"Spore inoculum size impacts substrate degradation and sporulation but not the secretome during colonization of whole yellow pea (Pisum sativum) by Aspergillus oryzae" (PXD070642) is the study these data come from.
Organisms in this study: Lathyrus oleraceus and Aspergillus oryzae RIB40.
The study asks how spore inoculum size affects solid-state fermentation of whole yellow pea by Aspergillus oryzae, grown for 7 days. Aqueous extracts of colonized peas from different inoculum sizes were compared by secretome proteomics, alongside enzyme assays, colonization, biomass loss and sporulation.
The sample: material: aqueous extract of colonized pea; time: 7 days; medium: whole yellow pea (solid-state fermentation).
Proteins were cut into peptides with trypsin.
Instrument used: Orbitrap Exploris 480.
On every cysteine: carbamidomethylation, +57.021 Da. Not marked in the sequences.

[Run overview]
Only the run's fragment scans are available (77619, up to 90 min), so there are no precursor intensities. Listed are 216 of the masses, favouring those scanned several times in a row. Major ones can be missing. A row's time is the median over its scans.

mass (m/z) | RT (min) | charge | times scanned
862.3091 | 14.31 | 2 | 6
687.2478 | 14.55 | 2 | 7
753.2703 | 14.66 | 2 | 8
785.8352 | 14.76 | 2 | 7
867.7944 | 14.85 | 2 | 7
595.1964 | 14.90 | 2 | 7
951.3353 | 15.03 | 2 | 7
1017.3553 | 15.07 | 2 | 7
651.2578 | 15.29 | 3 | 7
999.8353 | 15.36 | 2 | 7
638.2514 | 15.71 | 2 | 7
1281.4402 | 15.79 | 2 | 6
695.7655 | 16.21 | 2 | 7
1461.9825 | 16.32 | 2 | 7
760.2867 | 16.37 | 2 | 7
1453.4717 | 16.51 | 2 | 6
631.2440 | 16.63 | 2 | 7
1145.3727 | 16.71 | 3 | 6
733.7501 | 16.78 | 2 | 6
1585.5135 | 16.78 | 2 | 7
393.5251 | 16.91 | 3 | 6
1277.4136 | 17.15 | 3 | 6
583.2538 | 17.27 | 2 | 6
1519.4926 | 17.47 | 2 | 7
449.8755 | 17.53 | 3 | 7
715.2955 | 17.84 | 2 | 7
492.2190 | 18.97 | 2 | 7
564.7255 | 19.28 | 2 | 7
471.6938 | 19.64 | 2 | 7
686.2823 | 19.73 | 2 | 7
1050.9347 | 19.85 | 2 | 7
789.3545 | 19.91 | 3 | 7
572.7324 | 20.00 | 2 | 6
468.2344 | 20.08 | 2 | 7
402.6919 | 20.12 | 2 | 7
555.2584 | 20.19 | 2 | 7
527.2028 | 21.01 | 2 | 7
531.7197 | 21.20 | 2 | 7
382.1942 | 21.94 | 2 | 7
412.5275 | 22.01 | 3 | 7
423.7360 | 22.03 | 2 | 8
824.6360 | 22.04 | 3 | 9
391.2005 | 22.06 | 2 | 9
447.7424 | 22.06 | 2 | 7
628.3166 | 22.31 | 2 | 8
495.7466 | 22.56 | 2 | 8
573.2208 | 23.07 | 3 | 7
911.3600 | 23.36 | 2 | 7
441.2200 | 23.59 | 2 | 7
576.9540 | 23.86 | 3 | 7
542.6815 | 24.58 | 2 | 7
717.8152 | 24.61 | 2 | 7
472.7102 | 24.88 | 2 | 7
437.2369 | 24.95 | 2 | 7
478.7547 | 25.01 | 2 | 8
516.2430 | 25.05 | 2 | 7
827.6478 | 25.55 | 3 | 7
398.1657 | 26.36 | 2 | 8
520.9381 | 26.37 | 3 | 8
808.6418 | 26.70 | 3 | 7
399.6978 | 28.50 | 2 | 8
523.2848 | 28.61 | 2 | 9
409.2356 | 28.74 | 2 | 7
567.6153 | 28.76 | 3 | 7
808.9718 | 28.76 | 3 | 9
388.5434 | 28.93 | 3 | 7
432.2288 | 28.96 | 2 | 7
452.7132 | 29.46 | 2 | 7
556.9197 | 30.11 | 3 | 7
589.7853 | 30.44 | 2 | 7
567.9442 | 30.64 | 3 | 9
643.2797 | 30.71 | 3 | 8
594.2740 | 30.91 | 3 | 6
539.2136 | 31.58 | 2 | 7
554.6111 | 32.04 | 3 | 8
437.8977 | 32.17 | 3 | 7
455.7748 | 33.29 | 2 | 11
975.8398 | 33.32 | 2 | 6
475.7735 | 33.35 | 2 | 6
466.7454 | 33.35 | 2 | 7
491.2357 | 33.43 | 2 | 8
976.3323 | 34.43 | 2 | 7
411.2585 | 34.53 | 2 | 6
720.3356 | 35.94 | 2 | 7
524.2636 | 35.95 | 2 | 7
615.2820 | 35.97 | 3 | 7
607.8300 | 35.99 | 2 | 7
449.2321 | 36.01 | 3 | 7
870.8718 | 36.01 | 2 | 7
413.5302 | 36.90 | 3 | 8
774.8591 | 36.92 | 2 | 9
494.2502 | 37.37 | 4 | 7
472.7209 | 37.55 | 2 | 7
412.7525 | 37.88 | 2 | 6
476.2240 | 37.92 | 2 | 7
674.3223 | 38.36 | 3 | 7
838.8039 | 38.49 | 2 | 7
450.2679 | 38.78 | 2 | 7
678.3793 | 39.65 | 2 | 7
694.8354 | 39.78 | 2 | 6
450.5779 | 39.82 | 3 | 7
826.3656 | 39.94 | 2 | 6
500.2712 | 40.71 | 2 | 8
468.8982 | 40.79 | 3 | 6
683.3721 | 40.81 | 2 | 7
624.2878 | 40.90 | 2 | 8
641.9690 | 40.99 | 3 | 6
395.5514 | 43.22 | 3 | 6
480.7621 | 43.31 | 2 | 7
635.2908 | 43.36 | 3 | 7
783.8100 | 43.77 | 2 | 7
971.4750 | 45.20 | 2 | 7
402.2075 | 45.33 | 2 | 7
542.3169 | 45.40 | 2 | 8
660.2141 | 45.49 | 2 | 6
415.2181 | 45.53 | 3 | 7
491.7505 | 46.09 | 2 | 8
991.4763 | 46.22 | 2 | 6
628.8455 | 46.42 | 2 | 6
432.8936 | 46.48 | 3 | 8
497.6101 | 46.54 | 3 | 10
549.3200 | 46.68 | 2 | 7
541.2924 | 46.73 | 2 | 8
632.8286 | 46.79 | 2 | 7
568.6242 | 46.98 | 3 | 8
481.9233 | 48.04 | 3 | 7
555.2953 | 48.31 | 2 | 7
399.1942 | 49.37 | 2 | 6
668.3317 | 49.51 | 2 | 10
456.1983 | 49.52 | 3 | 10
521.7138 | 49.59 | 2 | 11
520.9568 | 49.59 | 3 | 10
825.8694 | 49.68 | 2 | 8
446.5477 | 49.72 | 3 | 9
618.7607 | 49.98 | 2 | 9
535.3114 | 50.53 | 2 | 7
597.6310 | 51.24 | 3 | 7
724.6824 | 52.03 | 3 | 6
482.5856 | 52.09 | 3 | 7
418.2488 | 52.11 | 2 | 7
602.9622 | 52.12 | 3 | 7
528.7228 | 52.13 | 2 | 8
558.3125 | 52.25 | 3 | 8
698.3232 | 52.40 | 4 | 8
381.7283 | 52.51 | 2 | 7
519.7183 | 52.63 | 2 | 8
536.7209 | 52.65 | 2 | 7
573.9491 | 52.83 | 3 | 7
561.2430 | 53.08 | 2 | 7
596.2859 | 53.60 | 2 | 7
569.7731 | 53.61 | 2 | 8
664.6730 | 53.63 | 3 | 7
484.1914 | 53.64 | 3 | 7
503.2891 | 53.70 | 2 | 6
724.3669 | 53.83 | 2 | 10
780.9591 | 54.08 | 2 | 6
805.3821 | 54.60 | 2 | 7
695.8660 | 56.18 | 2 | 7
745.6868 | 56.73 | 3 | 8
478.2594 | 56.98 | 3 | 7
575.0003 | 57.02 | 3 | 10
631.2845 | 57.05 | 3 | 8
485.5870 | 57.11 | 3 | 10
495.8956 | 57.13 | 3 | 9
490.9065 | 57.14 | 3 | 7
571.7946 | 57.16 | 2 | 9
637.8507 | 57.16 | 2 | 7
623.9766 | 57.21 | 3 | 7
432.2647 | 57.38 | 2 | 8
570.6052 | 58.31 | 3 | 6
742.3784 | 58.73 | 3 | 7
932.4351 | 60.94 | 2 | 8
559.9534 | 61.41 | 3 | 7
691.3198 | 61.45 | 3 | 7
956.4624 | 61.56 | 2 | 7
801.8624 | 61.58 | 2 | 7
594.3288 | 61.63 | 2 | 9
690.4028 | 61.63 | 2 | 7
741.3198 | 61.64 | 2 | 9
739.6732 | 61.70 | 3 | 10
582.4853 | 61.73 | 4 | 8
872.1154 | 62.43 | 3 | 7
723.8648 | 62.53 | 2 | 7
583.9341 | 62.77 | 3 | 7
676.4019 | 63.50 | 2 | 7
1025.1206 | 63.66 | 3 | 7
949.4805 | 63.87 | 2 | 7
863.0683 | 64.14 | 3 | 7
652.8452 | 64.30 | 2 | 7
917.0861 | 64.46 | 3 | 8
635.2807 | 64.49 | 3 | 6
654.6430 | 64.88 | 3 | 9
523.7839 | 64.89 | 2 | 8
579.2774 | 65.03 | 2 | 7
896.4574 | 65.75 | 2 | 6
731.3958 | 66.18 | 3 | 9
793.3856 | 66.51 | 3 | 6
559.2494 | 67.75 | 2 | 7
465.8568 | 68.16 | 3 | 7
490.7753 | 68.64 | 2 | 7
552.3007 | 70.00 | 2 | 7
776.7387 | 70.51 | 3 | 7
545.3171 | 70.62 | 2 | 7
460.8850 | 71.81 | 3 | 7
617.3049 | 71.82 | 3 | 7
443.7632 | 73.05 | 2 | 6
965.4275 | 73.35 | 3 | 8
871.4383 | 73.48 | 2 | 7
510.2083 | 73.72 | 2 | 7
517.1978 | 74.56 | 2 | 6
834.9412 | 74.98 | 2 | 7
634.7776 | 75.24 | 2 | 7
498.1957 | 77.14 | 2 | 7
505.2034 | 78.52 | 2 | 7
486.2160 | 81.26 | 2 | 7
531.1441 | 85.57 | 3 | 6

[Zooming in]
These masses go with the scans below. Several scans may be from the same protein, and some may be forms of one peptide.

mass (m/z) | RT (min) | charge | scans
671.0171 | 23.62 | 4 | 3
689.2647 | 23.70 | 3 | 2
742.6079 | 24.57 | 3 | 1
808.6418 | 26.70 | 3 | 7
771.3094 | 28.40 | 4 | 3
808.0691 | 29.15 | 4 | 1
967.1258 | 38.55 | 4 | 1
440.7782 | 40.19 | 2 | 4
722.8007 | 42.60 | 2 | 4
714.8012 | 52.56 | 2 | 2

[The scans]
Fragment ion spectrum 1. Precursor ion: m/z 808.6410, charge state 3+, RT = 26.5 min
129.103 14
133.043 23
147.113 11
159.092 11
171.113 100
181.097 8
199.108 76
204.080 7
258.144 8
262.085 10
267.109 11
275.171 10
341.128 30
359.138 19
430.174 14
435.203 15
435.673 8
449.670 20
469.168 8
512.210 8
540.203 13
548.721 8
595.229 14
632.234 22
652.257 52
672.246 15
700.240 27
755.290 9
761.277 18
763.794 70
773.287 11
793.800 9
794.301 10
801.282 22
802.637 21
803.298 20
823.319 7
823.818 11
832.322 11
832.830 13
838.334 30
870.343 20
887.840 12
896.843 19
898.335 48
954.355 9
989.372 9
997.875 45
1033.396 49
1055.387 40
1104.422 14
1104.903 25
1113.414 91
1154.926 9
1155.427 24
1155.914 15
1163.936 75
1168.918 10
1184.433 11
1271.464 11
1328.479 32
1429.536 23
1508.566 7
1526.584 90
Potential peptides: {"PTCASDEHPTGSEGCWGCCQK": "very high"}
From: AsorizinA (oeiA, A0A0H5BJN0)
Annotated peaks: 147.113 y1, 275.171 y2, 435.203 y3, 595.229 y4, 652.257 y5, 838.334 y6, 1055.387 y8, 1184.433 y9, 1271.464 y10, 1328.479 y11, 1429.536 y12, 1526.584 y13, 763.794 y13(2+), 832.322 y14(2+), 896.843 y15(2+), 954.355 y16(2+), 997.875 y17(2+), 1033.396 y18(2+), 1113.414 y19(2+), 1163.936 y20(2+), 199.108 b2, 359.138 b3, 430.174 b4, 632.234 b6, 761.277 b7, 898.335 b8, 449.670 b8(2+), 548.721 b10(2+), 793.800 b15(2+), 129.103 y1-H2O, 258.144 y2-NH3, 1508.566 y13-H2O, 755.290 y13-NH3(2+), 823.319 y14-H2O(2+), 823.818 y14-NH3(2+), 887.840 y15-H2O(2+), 989.372 y17-NH3(2+), 1104.903 y19-NH3(2+), 1154.926 y20-H2O(2+), 1155.427 y20-NH3(2+), 181.097 b2-H2O, 341.128 b3-H2O, 171.113 a2, 870.343 a8, 802.637 p-H2O(3+), 262.085 int(TC), 267.109 int(EH), 469.168 int(SDEH), 133.043 immonium C(cam), 159.092 immonium W, 794.301 b15(2+) isotope, 832.830 y14(2+) isotope

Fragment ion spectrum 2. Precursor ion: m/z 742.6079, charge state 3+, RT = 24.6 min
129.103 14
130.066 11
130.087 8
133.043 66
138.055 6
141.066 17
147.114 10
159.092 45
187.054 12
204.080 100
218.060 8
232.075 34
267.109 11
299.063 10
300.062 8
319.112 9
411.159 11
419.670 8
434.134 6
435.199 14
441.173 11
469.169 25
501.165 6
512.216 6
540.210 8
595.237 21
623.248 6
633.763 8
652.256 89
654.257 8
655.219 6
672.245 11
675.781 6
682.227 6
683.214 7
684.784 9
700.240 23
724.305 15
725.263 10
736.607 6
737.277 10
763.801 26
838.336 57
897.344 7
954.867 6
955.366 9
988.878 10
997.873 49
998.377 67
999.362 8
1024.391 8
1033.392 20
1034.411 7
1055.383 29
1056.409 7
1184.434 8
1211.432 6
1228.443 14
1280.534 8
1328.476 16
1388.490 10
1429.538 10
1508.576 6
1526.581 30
Compared with scan 1, the neutral mass is about 198.10 Da lighter. Shared peaks include that scan's y8, y9, y11, y12, y13, y13(2+), y17(2+) and y18(2+). Shifted by that mass: scan 1's b4 to 232.075 (b2 here), b6 to 434.134 (b4 here), b8 to 700.240 (b6 here).
Potential peptides: {"CASDEHPTGSEGCWGCCQK": "very high"}
From: AsorizinA (oeiA, A0A0H5BJN0)
Annotated peaks: 147.114 y1, 435.199 y3, 595.237 y4, 652.256 y5, 838.336 y6, 419.670 y6(2+), 998.377 y7, 1055.383 y8, 1184.434 y9, 1328.476 y11, 1429.538 y12, 1526.581 y13, 763.801 y13(2+), 997.873 y17(2+), 1033.392 y18(2+), 232.075 b2, 319.112 b3, 434.134 b4, 700.240 b6, 955.366 b9, 1228.443 b12, 1388.490 b13, 129.103 y1-H2O, 130.087 y1-NH3, 411.159 y6-NH3(2+), 1508.576 y13-H2O, 988.878 y17-H2O(2+), 682.227 b6-H2O, 469.169 b9-H2O(2+), 1024.391 b10-H2O, 133.043 a1, 204.080 a2, 672.245 a6, 736.607 p-H2O(3+), 218.060 int(GC), 267.109 int(EH), 159.092 immonium W

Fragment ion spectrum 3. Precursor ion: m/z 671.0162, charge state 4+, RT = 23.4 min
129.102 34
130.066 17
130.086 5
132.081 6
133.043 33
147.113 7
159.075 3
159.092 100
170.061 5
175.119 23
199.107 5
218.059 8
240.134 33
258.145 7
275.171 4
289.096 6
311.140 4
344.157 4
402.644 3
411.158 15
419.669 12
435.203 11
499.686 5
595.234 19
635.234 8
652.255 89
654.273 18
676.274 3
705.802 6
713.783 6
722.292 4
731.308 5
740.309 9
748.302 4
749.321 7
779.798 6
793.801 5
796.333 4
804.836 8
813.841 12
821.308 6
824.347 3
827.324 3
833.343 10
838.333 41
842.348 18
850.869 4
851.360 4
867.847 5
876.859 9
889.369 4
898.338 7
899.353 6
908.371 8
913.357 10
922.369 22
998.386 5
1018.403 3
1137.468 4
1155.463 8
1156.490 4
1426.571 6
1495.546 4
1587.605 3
Relative to scan 1, this peptide measures about 257.13 Da heavier. Shared peaks include scan 1's y1, y2, y3, y4, y5 and y6. Moved by the same mass, divided by the ion's charge: scan 1's b6 to 889.369 (b8 here), b7 to 1018.403 (b9 here), b8 to 1155.463 (b10 here), b15(2+) to 922.369 (b17(2+) here).
Potential peptides: {"EKPTCASDEHPTGSEGCWGCCQK": "very high"}
From: AsorizinA (oeiA, A0A0H5BJN0)
Annotated peaks: 147.113 y1, 275.171 y2, 435.203 y3, 595.234 y4, 652.255 y5, 838.333 y6, 419.669 y6(2+), 499.686 y7(2+), 258.145 b2, 344.157 b6(2+), 889.369 b8, 1018.403 b9, 1155.463 b10, 705.802 b13(2+), 749.321 b14(2+), 813.841 b15(2+), 842.348 b16(2+), 922.369 b17(2+), 129.102 y1-H2O, 130.086 y1-NH3, 635.234 y5-NH3, 821.308 y6-NH3, 411.158 y6-NH3(2+), 240.134 b2-H2O, 1137.468 b10-H2O, 740.309 b14-H2O(2+), 804.836 b15-H2O(2+), 833.343 b16-H2O(2+), 913.357 b17-H2O(2+), 159.075 int(AS), 199.107 int(PT), 218.059 int(GC), 289.096 int(CQ), 133.043 immonium C(cam), 159.092 immonium W

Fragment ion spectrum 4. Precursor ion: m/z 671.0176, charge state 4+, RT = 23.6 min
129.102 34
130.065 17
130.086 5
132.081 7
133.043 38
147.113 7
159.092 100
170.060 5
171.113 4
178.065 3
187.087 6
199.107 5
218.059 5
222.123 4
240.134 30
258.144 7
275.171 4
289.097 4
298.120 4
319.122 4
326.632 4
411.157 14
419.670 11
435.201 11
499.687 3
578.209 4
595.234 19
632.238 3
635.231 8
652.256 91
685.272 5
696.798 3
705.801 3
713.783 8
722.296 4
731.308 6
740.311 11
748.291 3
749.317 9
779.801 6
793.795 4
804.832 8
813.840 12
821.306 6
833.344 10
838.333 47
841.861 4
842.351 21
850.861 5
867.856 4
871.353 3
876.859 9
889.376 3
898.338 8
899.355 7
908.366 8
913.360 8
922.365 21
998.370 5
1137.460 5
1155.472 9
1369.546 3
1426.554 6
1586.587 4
The same precursor as scan 3 and at about the same time. The peaks in common include scan 3's y1, y2, y3, y4, y5, y6, y6(2+) and y7(2+).
Potential peptides: {"EKPTCASDEHPTGSEGCWGCCQK": "very high"}
From: AsorizinA (oeiA, A0A0H5BJN0)
Annotated peaks: 147.113 y1, 275.171 y2, 435.201 y3, 595.234 y4, 298.120 y4(2+), 652.256 y5, 326.632 y5(2+), 838.333 y6, 419.670 y6(2+), 998.370 y7, 499.687 y7(2+), 258.144 b2, 889.376 b8, 1155.472 b10, 705.801 b13(2+), 749.317 b14(2+), 813.840 b15(2+), 842.351 b16(2+), 922.365 b17(2+), 129.102 y1-H2O, 130.086 y1-NH3, 578.209 y4-NH3, 635.231 y5-NH3, 821.306 y6-NH3, 411.157 y6-NH3(2+), 240.134 b2-H2O, 871.353 b8-H2O, 1137.460 b10-H2O, 696.798 b13-H2O(2+), 740.311 b14-H2O(2+), 804.832 b15-H2O(2+), 833.344 b16-H2O(2+), 913.360 b17-H2O(2+), 171.113 int(PT-CO), 199.107 int(PT), 218.059 int(GC), 289.097 int(CQ), 632.238 int(PTCASD), 133.043 immonium C(cam), 159.092 immonium W

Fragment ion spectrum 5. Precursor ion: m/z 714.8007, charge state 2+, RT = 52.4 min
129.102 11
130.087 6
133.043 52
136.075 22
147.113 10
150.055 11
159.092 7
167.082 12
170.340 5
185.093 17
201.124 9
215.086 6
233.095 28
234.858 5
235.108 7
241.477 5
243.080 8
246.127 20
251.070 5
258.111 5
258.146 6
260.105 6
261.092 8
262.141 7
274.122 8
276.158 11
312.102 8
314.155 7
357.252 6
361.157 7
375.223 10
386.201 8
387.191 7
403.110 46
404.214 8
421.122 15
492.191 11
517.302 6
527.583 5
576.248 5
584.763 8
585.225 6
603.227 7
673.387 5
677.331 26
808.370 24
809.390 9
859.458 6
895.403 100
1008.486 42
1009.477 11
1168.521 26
Potential peptides: {"EMCLSMCLQEK": "very high"}
From: AsorizinA (oeiA, A0A0H5BJN0)
Annotated peaks: 147.113 y1, 276.158 y2, 404.214 y3, 517.302 y4, 677.331 y5, 808.370 y6, 895.403 y7, 1008.486 y8, 1168.521 y9, 584.763 y9(2+), 261.092 b2, 421.122 b3, 129.102 y1-H2O, 130.087 y1-NH3, 258.146 y2-H2O, 386.201 y3-H2O, 387.191 y3-NH3, 576.248 y9-NH3(2+), 243.080 b2-H2O, 403.110 b3-H2O, 603.227 b5-H2O, 233.095 a2, 201.124 int(LS), 246.127 int(CL-CO), 258.111 int(QE), 274.122 int(CL), 361.157 int(CLS), 133.043 immonium C(cam)

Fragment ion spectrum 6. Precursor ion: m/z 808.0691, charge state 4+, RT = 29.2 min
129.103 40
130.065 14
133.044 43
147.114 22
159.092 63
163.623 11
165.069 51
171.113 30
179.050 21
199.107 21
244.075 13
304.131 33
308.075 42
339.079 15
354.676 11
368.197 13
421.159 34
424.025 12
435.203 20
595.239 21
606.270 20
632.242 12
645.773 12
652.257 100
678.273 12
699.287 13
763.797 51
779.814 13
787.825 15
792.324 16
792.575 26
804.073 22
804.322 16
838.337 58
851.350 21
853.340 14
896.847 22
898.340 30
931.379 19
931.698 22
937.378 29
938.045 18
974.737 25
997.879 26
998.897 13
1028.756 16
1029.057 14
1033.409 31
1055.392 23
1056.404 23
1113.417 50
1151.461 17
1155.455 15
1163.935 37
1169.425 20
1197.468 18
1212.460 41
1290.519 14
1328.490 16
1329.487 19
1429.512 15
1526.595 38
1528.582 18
Compared with scan 4, this peptide measures about 548.21 Da heavier. The peaks in common include scan 4's y1, y3, y4, y5 and y6.
Potential peptides: {"M(ox)CLQEKPTCASDEHPTGSEGCWGCCQK": "very high"}
From: AsorizinA (oeiA, A0A0H5BJN0)
Annotated peaks: 147.114 y1, 435.203 y3, 595.239 y4, 652.257 y5, 838.337 y6, 1055.392 y8, 1328.490 y11, 1526.595 y13, 763.797 y13(2+), 896.847 y15(2+), 997.879 y17(2+), 1033.409 y18(2+), 1113.417 y19(2+), 1163.935 y20(2+), 1212.460 y21(2+), 851.350 y22(3+), 974.737 y25(3+), 308.075 b2, 421.159 b3, 129.103 y1-H2O, 244.075 b2-CH4SO, 171.113 int(PT-CO), 199.107 int(PT), 632.242 int(PTCASD), 133.044 immonium C(cam), 159.092 immonium W, 1056.404 y8 isotope, 1329.487 y11 isotope

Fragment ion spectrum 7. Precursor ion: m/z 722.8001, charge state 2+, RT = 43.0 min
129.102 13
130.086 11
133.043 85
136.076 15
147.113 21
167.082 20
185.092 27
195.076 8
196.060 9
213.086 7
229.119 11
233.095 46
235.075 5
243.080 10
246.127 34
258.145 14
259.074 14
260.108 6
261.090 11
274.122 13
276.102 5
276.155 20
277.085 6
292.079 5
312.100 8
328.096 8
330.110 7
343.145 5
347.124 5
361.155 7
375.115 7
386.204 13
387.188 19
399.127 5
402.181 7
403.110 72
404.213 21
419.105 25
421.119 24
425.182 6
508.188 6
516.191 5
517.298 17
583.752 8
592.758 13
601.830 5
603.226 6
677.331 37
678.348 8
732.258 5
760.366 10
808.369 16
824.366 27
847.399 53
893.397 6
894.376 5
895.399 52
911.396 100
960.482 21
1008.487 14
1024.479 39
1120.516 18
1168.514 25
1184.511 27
Against scan 5, the neutral mass is about 16.00 Da heavier. The peaks in common include that scan's b2, b3, y1, y2, y3, y4 and y5. Shifted by that mass, divided by the ion's charge: scan 5's y6 to 824.366, y7 to 911.396, y8 to 1024.479, y9 to 1184.511, y9(2+) to 592.758.
Potential peptides: {"EMCLSM(ox)CLQEK": "very high"}
From: AsorizinA (oeiA, A0A0H5BJN0)
Annotated peaks: 147.113 y1, 276.155 y2, 404.213 y3, 517.298 y4, 677.331 y5, 824.366 y6, 911.396 y7, 1024.479 y8, 1184.511 y9, 592.758 y9(2+), 261.090 b2, 421.119 b3, 129.102 y1-H2O, 130.086 y1-NH3, 258.145 y2-H2O, 386.204 y3-H2O, 387.188 y3-NH3, 760.366 y6-CH4SO, 847.399 y7-CH4SO, 894.376 y7-NH3, 960.482 y8-CH4SO, 1120.516 y9-CH4SO, 583.752 y9-H2O(2+), 243.080 b2-H2O, 403.110 b3-H2O, 516.191 b4-H2O, 603.226 b5-H2O, 233.095 a2, 235.075 int(SM(ox)), 246.127 int(CL-CO), 274.122 int(CL), 292.079 int(MC), 343.145 int(CLS-H2O), 361.155 int(CLS), 402.181 int(CLQ), 508.188 int(CLSM(ox)), 133.043 immonium C(cam)

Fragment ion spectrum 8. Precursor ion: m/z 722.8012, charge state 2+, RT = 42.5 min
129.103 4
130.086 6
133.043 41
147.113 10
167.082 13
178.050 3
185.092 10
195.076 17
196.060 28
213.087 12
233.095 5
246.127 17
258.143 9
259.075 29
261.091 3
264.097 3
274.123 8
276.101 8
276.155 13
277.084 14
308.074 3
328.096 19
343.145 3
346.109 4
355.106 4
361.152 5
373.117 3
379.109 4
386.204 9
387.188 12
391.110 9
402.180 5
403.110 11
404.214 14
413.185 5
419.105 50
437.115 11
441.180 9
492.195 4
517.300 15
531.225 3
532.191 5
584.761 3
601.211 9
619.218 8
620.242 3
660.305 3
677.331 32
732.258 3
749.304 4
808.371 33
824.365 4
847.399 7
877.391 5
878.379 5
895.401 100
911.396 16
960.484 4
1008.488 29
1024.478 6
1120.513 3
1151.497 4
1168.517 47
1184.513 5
The same precursor as scan 7 and at about the same time. A modification may sit on another residue here, which would move the fragments between the two sites. Shared peaks include that scan's y1, y2, y3, y4 and y5.
Potential peptides: {"EM(ox)CLSMCLQEK": "very high"}
From: AsorizinA (oeiA, A0A0H5BJN0)
Annotated peaks: 147.113 y1, 276.155 y2, 404.214 y3, 517.300 y4, 677.331 y5, 808.371 y6, 895.401 y7, 1008.488 y8, 1168.517 y9, 584.761 y9(2+), 277.084 b2, 437.115 b3, 129.103 y1-H2O, 130.086 y1-NH3, 258.143 y2-H2O, 386.204 y3-H2O, 387.188 y3-NH3, 660.305 y5-NH3, 877.391 y7-H2O, 878.379 y7-NH3, 1151.497 y9-NH3, 213.087 b2-CH4SO, 259.075 b2-H2O, 373.117 b3-CH4SO, 419.105 b3-H2O, 532.191 b4-H2O, 619.218 b5-H2O, 246.127 int(CL-CO), 274.123 int(CL), 308.074 int(M(ox)C), 343.145 int(CLS-H2O), 361.152 int(CLS), 379.109 int(SMC), 402.180 int(CLQ), 492.195 int(CLSM), 531.225 int(CLQE), 133.043 immonium C(cam)

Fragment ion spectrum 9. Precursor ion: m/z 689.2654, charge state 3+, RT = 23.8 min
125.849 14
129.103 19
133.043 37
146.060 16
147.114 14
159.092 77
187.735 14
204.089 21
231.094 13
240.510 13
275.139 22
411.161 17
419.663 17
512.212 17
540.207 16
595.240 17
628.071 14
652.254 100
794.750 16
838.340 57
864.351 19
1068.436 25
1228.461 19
Against scan 2, the neutral mass is about 160.03 Da lighter. Recurring here: that scan's y1, y4, y5, y6 and y6(2+). Moved by the same mass: scan 2's b6 to 540.207 (b5 here), b12 to 1068.436 (b11 here), b13 to 1228.461 (b12 here).
Potential peptides: {"ASDEHPTGSEGCWGCCQK": "high"}
From: AsorizinA (oeiA, A0A0H5BJN0)
Annotated peaks: 147.114 y1, 595.240 y4, 652.254 y5, 838.340 y6, 419.663 y6(2+), 540.207 b5, 1068.436 b11, 1228.461 b12, 129.103 y1-H2O, 411.161 y6-NH3(2+), 864.351 b9-H2O, 512.212 a5, 133.043 immonium C(cam), 159.092 immonium W

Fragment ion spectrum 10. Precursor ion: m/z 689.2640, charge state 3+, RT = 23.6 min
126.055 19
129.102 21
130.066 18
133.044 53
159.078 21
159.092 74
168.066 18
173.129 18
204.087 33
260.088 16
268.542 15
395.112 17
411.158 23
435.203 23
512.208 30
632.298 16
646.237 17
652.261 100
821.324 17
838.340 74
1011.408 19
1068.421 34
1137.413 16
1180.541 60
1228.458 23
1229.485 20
Same precursor as scan 9 and at about the same time. Recurring here: scan 9's b11, b12, y5 and y6.
Potential peptides: {"ASDEHPTGSEGCWGCCQK": "high"}
From: AsorizinA (oeiA, A0A0H5BJN0)
Annotated peaks: 435.203 y3, 652.261 y5, 838.340 y6, 159.078 b2, 1011.408 b10, 1068.421 b11, 1228.458 b12, 129.102 y1-H2O, 821.324 y6-NH3, 411.158 y6-NH3(2+), 133.044 immonium C(cam), 159.092 immonium W

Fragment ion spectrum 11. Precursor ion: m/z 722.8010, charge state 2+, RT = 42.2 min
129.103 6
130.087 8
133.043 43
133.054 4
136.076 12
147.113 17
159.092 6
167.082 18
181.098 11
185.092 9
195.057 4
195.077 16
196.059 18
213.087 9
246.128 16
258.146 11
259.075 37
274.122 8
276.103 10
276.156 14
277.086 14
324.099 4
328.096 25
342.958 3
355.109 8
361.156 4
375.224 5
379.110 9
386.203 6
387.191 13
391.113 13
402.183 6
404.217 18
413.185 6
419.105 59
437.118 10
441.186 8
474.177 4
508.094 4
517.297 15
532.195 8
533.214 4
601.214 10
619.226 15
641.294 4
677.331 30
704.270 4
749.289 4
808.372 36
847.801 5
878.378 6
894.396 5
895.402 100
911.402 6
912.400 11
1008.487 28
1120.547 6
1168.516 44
The same precursor as scan 8 and at about the same time. The peaks in common include that scan's y2, y3, y4, y5, y6, y7, y8 and y9.
Potential peptides: {"EM(ox)CLSMCLQEK": "very high"}
From: AsorizinA (oeiA, A0A0H5BJN0)
Annotated peaks: 147.113 y1, 276.156 y2, 404.217 y3, 517.297 y4, 677.331 y5, 808.372 y6, 895.402 y7, 1008.487 y8, 1168.516 y9, 277.086 b2, 437.118 b3, 129.103 y1-H2O, 130.087 y1-NH3, 258.146 y2-H2O, 386.203 y3-H2O, 387.191 y3-NH3, 878.378 y7-NH3, 213.087 b2-CH4SO, 259.075 b2-H2O, 419.105 b3-H2O, 532.195 b4-H2O, 619.226 b5-H2O, 246.128 int(CL-CO), 274.122 int(CL), 361.156 int(CLS), 379.110 int(SMC), 402.183 int(CLQ), 133.043 immonium C(cam)

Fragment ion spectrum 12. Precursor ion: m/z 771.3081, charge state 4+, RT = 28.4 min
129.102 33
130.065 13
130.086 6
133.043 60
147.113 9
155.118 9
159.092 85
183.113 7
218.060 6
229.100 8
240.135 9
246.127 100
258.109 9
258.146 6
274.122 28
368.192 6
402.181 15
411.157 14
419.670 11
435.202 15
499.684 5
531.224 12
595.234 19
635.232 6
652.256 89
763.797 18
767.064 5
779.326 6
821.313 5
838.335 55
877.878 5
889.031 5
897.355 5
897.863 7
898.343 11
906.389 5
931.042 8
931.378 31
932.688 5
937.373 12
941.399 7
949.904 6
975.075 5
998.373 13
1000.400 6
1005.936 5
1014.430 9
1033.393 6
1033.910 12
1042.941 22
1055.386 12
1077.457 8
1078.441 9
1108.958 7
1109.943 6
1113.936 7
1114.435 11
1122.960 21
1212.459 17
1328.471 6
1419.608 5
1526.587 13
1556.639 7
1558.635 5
Relative to scan 4, the neutral mass is about 401.16 Da heavier. The peaks in common include that scan's y1, y3, y4, y5, y6, y6(2+), y7 and y7(2+). Moved by the same mass, divided by the ion's charge: scan 4's b10 to 1556.639 (b13 here), b13(2+) to 906.389 (b16(2+) here), b14(2+) to 949.904 (b17(2+) here), b15(2+) to 1014.430 (b18(2+) here), b16(2+) to 1042.941 (b19(2+) here).
Potential peptides: {"CLQEKPTCASDEHPTGSEGCWGCCQK": "very high"}
From: AsorizinA (oeiA, A0A0H5BJN0)
Annotated peaks: 147.113 y1, 435.202 y3, 595.234 y4, 652.256 y5, 838.335 y6, 419.670 y6(2+), 998.373 y7, 499.684 y7(2+), 1055.386 y8, 1526.587 y13, 763.797 y13(2+), 1033.393 y18(2+), 1212.459 y21(2+), 274.122 b2, 402.181 b3, 531.224 b4, 1556.639 b13, 877.878 b15(2+), 906.389 b16(2+), 949.904 b17(2+), 1014.430 b18(2+), 1042.941 b19(2+), 1122.960 b20(2+), 129.102 y1-H2O, 130.086 y1-NH3, 258.146 y2-NH3, 635.232 y5-NH3, 821.313 y6-NH3, 411.157 y6-NH3(2+), 941.399 b17-NH3(2+), 1114.435 b20-NH3(2+), 133.043 a1, 246.127 a2, 218.060 int(GC), 258.109 int(QE), 159.092 immonium W

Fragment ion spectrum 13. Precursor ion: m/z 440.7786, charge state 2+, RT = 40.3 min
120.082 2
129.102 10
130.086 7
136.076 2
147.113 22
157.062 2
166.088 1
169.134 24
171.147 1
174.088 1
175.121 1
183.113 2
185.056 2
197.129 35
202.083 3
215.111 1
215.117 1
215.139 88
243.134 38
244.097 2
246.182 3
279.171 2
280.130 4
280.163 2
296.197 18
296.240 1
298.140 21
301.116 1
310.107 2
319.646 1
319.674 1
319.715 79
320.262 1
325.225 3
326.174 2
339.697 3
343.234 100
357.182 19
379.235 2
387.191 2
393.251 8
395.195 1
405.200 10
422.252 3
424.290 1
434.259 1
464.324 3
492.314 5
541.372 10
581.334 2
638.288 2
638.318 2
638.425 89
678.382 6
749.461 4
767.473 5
Potential peptides: {"IEPVVPVK": "very high"}
From: AsorizinA (oeiA, A0A0H5BJN0)
Annotated peaks: 147.113 y1, 246.182 y2, 343.234 y3, 541.372 y5, 638.425 y6, 319.715 y6(2+), 767.473 y7, 243.134 b2, 129.102 y1-H2O, 130.086 y1-NH3, 325.225 y3-H2O, 424.290 y4-H2O, 749.461 y7-H2O, 215.139 a2, 169.134 int(PV-CO), 197.129 int(PV), 296.197 int(PVV), 326.174 int(EPV), 393.251 int(PVVP)

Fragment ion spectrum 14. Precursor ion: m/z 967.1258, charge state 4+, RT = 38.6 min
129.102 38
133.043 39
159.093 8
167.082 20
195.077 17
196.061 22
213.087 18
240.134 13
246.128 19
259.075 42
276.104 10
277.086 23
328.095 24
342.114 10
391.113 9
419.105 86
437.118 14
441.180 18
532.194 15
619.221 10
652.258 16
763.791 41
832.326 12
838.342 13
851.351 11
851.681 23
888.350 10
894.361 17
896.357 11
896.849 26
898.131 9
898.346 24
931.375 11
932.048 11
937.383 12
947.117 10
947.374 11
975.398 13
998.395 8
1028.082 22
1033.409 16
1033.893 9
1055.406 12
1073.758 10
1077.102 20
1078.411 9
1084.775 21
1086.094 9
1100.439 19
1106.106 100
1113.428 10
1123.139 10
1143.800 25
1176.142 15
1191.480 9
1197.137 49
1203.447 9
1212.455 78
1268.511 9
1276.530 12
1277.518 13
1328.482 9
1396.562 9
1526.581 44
Relative to scan 6, this peptide measures about 636.23 Da heavier. The peaks in common include scan 6's y11, y13, y13(2+), y15(2+), y18(2+), y19(2+), y21(2+) and y22(3+).
Potential peptides: {"EM(ox)CLSM(ox)CLQEKPTCASDEHPTGSEGCWGCCQK": "very high"}
From: AsorizinA (oeiA, A0A0H5BJN0)
Annotated peaks: 652.258 y5, 838.342 y6, 1055.406 y8, 1328.482 y11, 1526.581 y13, 763.791 y13(2+), 832.326 y14(2+), 896.849 y15(2+), 1033.409 y18(2+), 1113.428 y19(2+), 1212.455 y21(2+), 1276.530 y22(2+), 851.351 y22(3+), 894.361 y23(3+), 1028.082 y26(3+), 1077.102 y27(3+), 1106.106 y28(3+), 1143.800 y29(3+), 1197.137 y30(3+), 277.086 b2, 437.118 b3, 129.102 y1-H2O, 888.350 y15-NH3(2+), 1203.447 y21-H2O(2+), 1396.562 y24-NH3(2+), 213.087 b2-CH4SO, 259.075 b2-H2O, 419.105 b3-H2O, 532.194 b4-H2O, 619.221 b5-H2O, 133.043 immonium C(cam), 159.093 immonium W, 851.681 y22(3+) isotope

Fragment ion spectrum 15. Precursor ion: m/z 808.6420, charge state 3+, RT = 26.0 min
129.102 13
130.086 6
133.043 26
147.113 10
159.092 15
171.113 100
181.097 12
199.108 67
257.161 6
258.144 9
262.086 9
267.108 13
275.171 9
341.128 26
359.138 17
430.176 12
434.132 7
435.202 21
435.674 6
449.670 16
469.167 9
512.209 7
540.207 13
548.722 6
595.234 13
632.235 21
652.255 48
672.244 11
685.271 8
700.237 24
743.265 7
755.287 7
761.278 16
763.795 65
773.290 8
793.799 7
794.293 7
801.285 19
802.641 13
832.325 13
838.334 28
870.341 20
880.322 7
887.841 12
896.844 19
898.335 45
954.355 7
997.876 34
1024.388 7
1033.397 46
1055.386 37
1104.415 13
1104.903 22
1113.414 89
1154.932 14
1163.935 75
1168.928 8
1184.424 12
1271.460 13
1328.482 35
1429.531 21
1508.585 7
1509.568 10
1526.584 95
The same precursor as scan 1 and at about the same time. The peaks in common include scan 1's y13(2+), y14(2+), y15(2+), y16(2+), y17(2+), y18(2+), y19(2+) and y20(2+).
Potential peptides: {"PTCASDEHPTGSEGCWGCCQK": "very high"}
From: AsorizinA (oeiA, A0A0H5BJN0)
Annotated peaks: 147.113 y1, 275.171 y2, 435.202 y3, 595.234 y4, 652.255 y5, 838.334 y6, 1055.386 y8, 1184.424 y9, 1271.460 y10, 1328.482 y11, 1429.531 y12, 1526.584 y13, 763.795 y13(2+), 832.325 y14(2+), 896.844 y15(2+), 954.355 y16(2+), 997.876 y17(2+), 1033.397 y18(2+), 1113.414 y19(2+), 1163.935 y20(2+), 199.108 b2, 359.138 b3, 430.176 b4, 632.235 b6, 761.278 b7, 898.335 b8, 449.670 b8(2+), 548.722 b10(2+), 685.271 b13(2+), 793.799 b15(2+), 129.102 y1-H2O, 130.086 y1-NH3, 257.161 y2-H2O, 258.144 y2-NH3, 1508.585 y13-H2O, 1509.568 y13-NH3, 755.287 y13-NH3(2+), 887.841 y15-H2O(2+), 1024.388 y18-H2O(2+), 1104.903 y19-NH3(2+), 1154.932 y20-H2O(2+), 181.097 b2-H2O, 341.128 b3-H2O, 743.265 b7-H2O, 880.322 b8-H2O, 171.113 a2, 870.341 a8, 802.641 p-H2O(3+), 262.086 int(TC), 267.108 int(EH), 434.132 int(CASD), 469.167 int(SDEH), 133.043 immonium C(cam), 159.092 immonium W

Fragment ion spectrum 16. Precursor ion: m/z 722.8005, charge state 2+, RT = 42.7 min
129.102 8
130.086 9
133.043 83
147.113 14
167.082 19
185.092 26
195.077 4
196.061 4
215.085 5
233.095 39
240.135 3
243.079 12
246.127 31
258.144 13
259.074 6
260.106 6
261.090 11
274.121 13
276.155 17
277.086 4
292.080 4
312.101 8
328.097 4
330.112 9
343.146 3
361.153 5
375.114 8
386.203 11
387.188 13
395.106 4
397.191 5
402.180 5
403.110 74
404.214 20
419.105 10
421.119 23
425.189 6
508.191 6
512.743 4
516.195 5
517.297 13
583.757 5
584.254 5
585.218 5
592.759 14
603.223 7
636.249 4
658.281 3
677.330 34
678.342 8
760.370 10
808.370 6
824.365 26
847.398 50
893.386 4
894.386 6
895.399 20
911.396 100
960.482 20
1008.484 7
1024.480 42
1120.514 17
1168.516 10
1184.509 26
Same precursor as scan 7 and at about the same time. Recurring here: scan 7's y3, y4, y5, y6, y7, y8, y9 and y9(2+).
Potential peptides: {"EMCLSM(ox)CLQEK": "very high"}
From: AsorizinA (oeiA, A0A0H5BJN0)
Annotated peaks: 147.113 y1, 276.155 y2, 404.214 y3, 517.297 y4, 677.330 y5, 824.365 y6, 911.396 y7, 1024.480 y8, 512.743 y8(2+), 1184.509 y9, 592.759 y9(2+), 658.281 y10(2+), 261.090 b2, 421.119 b3, 129.102 y1-H2O, 130.086 y1-NH3, 258.144 y2-H2O, 386.203 y3-H2O, 387.188 y3-NH3, 760.370 y6-CH4SO, 847.398 y7-CH4SO, 893.386 y7-H2O, 960.482 y8-CH4SO, 1120.514 y9-CH4SO, 583.757 y9-H2O(2+), 243.079 b2-H2O, 403.110 b3-H2O, 516.195 b4-H2O, 603.223 b5-H2O, 233.095 a2, 246.127 int(CL-CO), 274.121 int(CL), 292.080 int(MC), 343.146 int(CLS-H2O), 361.153 int(CLS), 395.106 int(SM(ox)C), 402.180 int(CLQ), 508.191 int(CLSM(ox)), 133.043 immonium C(cam), 584.254 y9-H2O(2+) isotope

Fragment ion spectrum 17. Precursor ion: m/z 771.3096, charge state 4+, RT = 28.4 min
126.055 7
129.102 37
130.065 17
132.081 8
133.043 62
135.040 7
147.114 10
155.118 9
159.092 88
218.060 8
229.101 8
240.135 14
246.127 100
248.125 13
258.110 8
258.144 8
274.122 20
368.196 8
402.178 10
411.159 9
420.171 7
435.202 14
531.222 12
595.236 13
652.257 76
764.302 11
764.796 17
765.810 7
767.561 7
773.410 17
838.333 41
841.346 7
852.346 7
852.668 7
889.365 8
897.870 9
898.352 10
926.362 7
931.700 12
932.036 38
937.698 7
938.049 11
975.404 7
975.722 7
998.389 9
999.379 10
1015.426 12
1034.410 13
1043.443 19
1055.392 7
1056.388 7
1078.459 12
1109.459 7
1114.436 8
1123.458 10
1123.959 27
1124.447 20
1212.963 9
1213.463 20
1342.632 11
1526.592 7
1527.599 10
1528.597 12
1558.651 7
The same precursor as scan 12 and at about the same time. The peaks in common include scan 12's b4, y1, y3, y4, y5, y6, y8 and y13.
Potential peptides: {"CLQEKPTCASDEHPTGSEGCWGCCQK": "high"}
From: AsorizinA (oeiA, A0A0H5BJN0)
Annotated peaks: 147.114 y1, 435.202 y3, 595.236 y4, 652.257 y5, 838.333 y6, 1055.392 y8, 1526.592 y13, 274.122 b2, 402.178 b3, 531.222 b4, 129.102 y1-H2O, 258.144 y2-NH3, 411.159 y6-NH3(2+), 897.870 b16-NH3(2+), 1034.410 b19-NH3(2+), 1114.436 b20-NH3(2+), 133.043 a1, 246.127 a2, 218.060 int(GC), 258.110 int(QE), 159.092 immonium W, 1056.388 y8 isotope, 1527.599 y13 isotope, 1528.597 y13 2nd isotope

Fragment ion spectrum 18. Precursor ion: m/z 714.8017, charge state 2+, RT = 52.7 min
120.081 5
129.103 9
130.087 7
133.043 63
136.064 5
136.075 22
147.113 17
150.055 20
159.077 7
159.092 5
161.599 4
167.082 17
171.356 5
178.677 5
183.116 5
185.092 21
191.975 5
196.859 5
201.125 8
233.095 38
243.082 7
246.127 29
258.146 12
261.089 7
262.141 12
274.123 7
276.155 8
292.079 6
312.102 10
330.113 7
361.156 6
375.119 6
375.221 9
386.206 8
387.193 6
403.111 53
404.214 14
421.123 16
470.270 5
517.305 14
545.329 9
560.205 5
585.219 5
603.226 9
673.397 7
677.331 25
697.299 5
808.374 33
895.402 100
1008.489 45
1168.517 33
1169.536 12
Same precursor as scan 5 and at about the same time. Shared peaks include scan 5's y2, y3, y4, y5, y6, y7, y8 and y9.
Potential peptides: {"EMCLSMCLQEK": "very high"}
From: AsorizinA (oeiA, A0A0H5BJN0)
Annotated peaks: 147.113 y1, 276.155 y2, 404.214 y3, 517.305 y4, 677.331 y5, 808.374 y6, 895.402 y7, 1008.489 y8, 1168.517 y9, 261.089 b2, 421.123 b3, 129.103 y1-H2O, 130.087 y1-NH3, 258.146 y2-H2O, 386.206 y3-H2O, 387.193 y3-NH3, 243.082 b2-H2O, 403.111 b3-H2O, 603.226 b5-H2O, 233.095 a2, 201.125 int(LS), 246.127 int(CL-CO), 274.123 int(CL), 292.079 int(MC), 361.156 int(CLS), 133.043 immonium C(cam)

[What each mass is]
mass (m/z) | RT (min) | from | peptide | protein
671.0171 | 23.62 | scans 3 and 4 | EKPTCASDEHPTGSEGCWGCCQK | oeiA
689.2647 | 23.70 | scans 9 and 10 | ASDEHPTGSEGCWGCCQK | oeiA
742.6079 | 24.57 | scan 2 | CASDEHPTGSEGCWGCCQK | oeiA
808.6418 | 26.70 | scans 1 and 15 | PTCASDEHPTGSEGCWGCCQK | oeiA
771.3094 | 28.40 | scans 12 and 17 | CLQEKPTCASDEHPTGSEGCWGCCQK | oeiA
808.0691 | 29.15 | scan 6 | M(ox)CLQEKPTCASDEHPTGSEGCWGCCQK | oeiA
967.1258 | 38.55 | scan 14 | EM(ox)CLSM(ox)CLQEKPTCASDEHPTGSEGCWGCCQK | oeiA
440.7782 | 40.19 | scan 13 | IEPVVPVK | oeiA
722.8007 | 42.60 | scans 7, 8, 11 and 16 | EMCLSM(ox)CLQEK | oeiA
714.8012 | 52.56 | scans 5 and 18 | EMCLSMCLQEK | oeiA

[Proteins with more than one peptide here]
- Scans 1, 2, 3, 4, 5, 6, 7, 8, 9, 10, 11, 12, 13, 14, 15, 16, 17 and 18: 9 peptides of AsorizinA (oeiA, A0A0H5BJN0). These scans cover residues 100-107 and 109-140 of its 141 residues.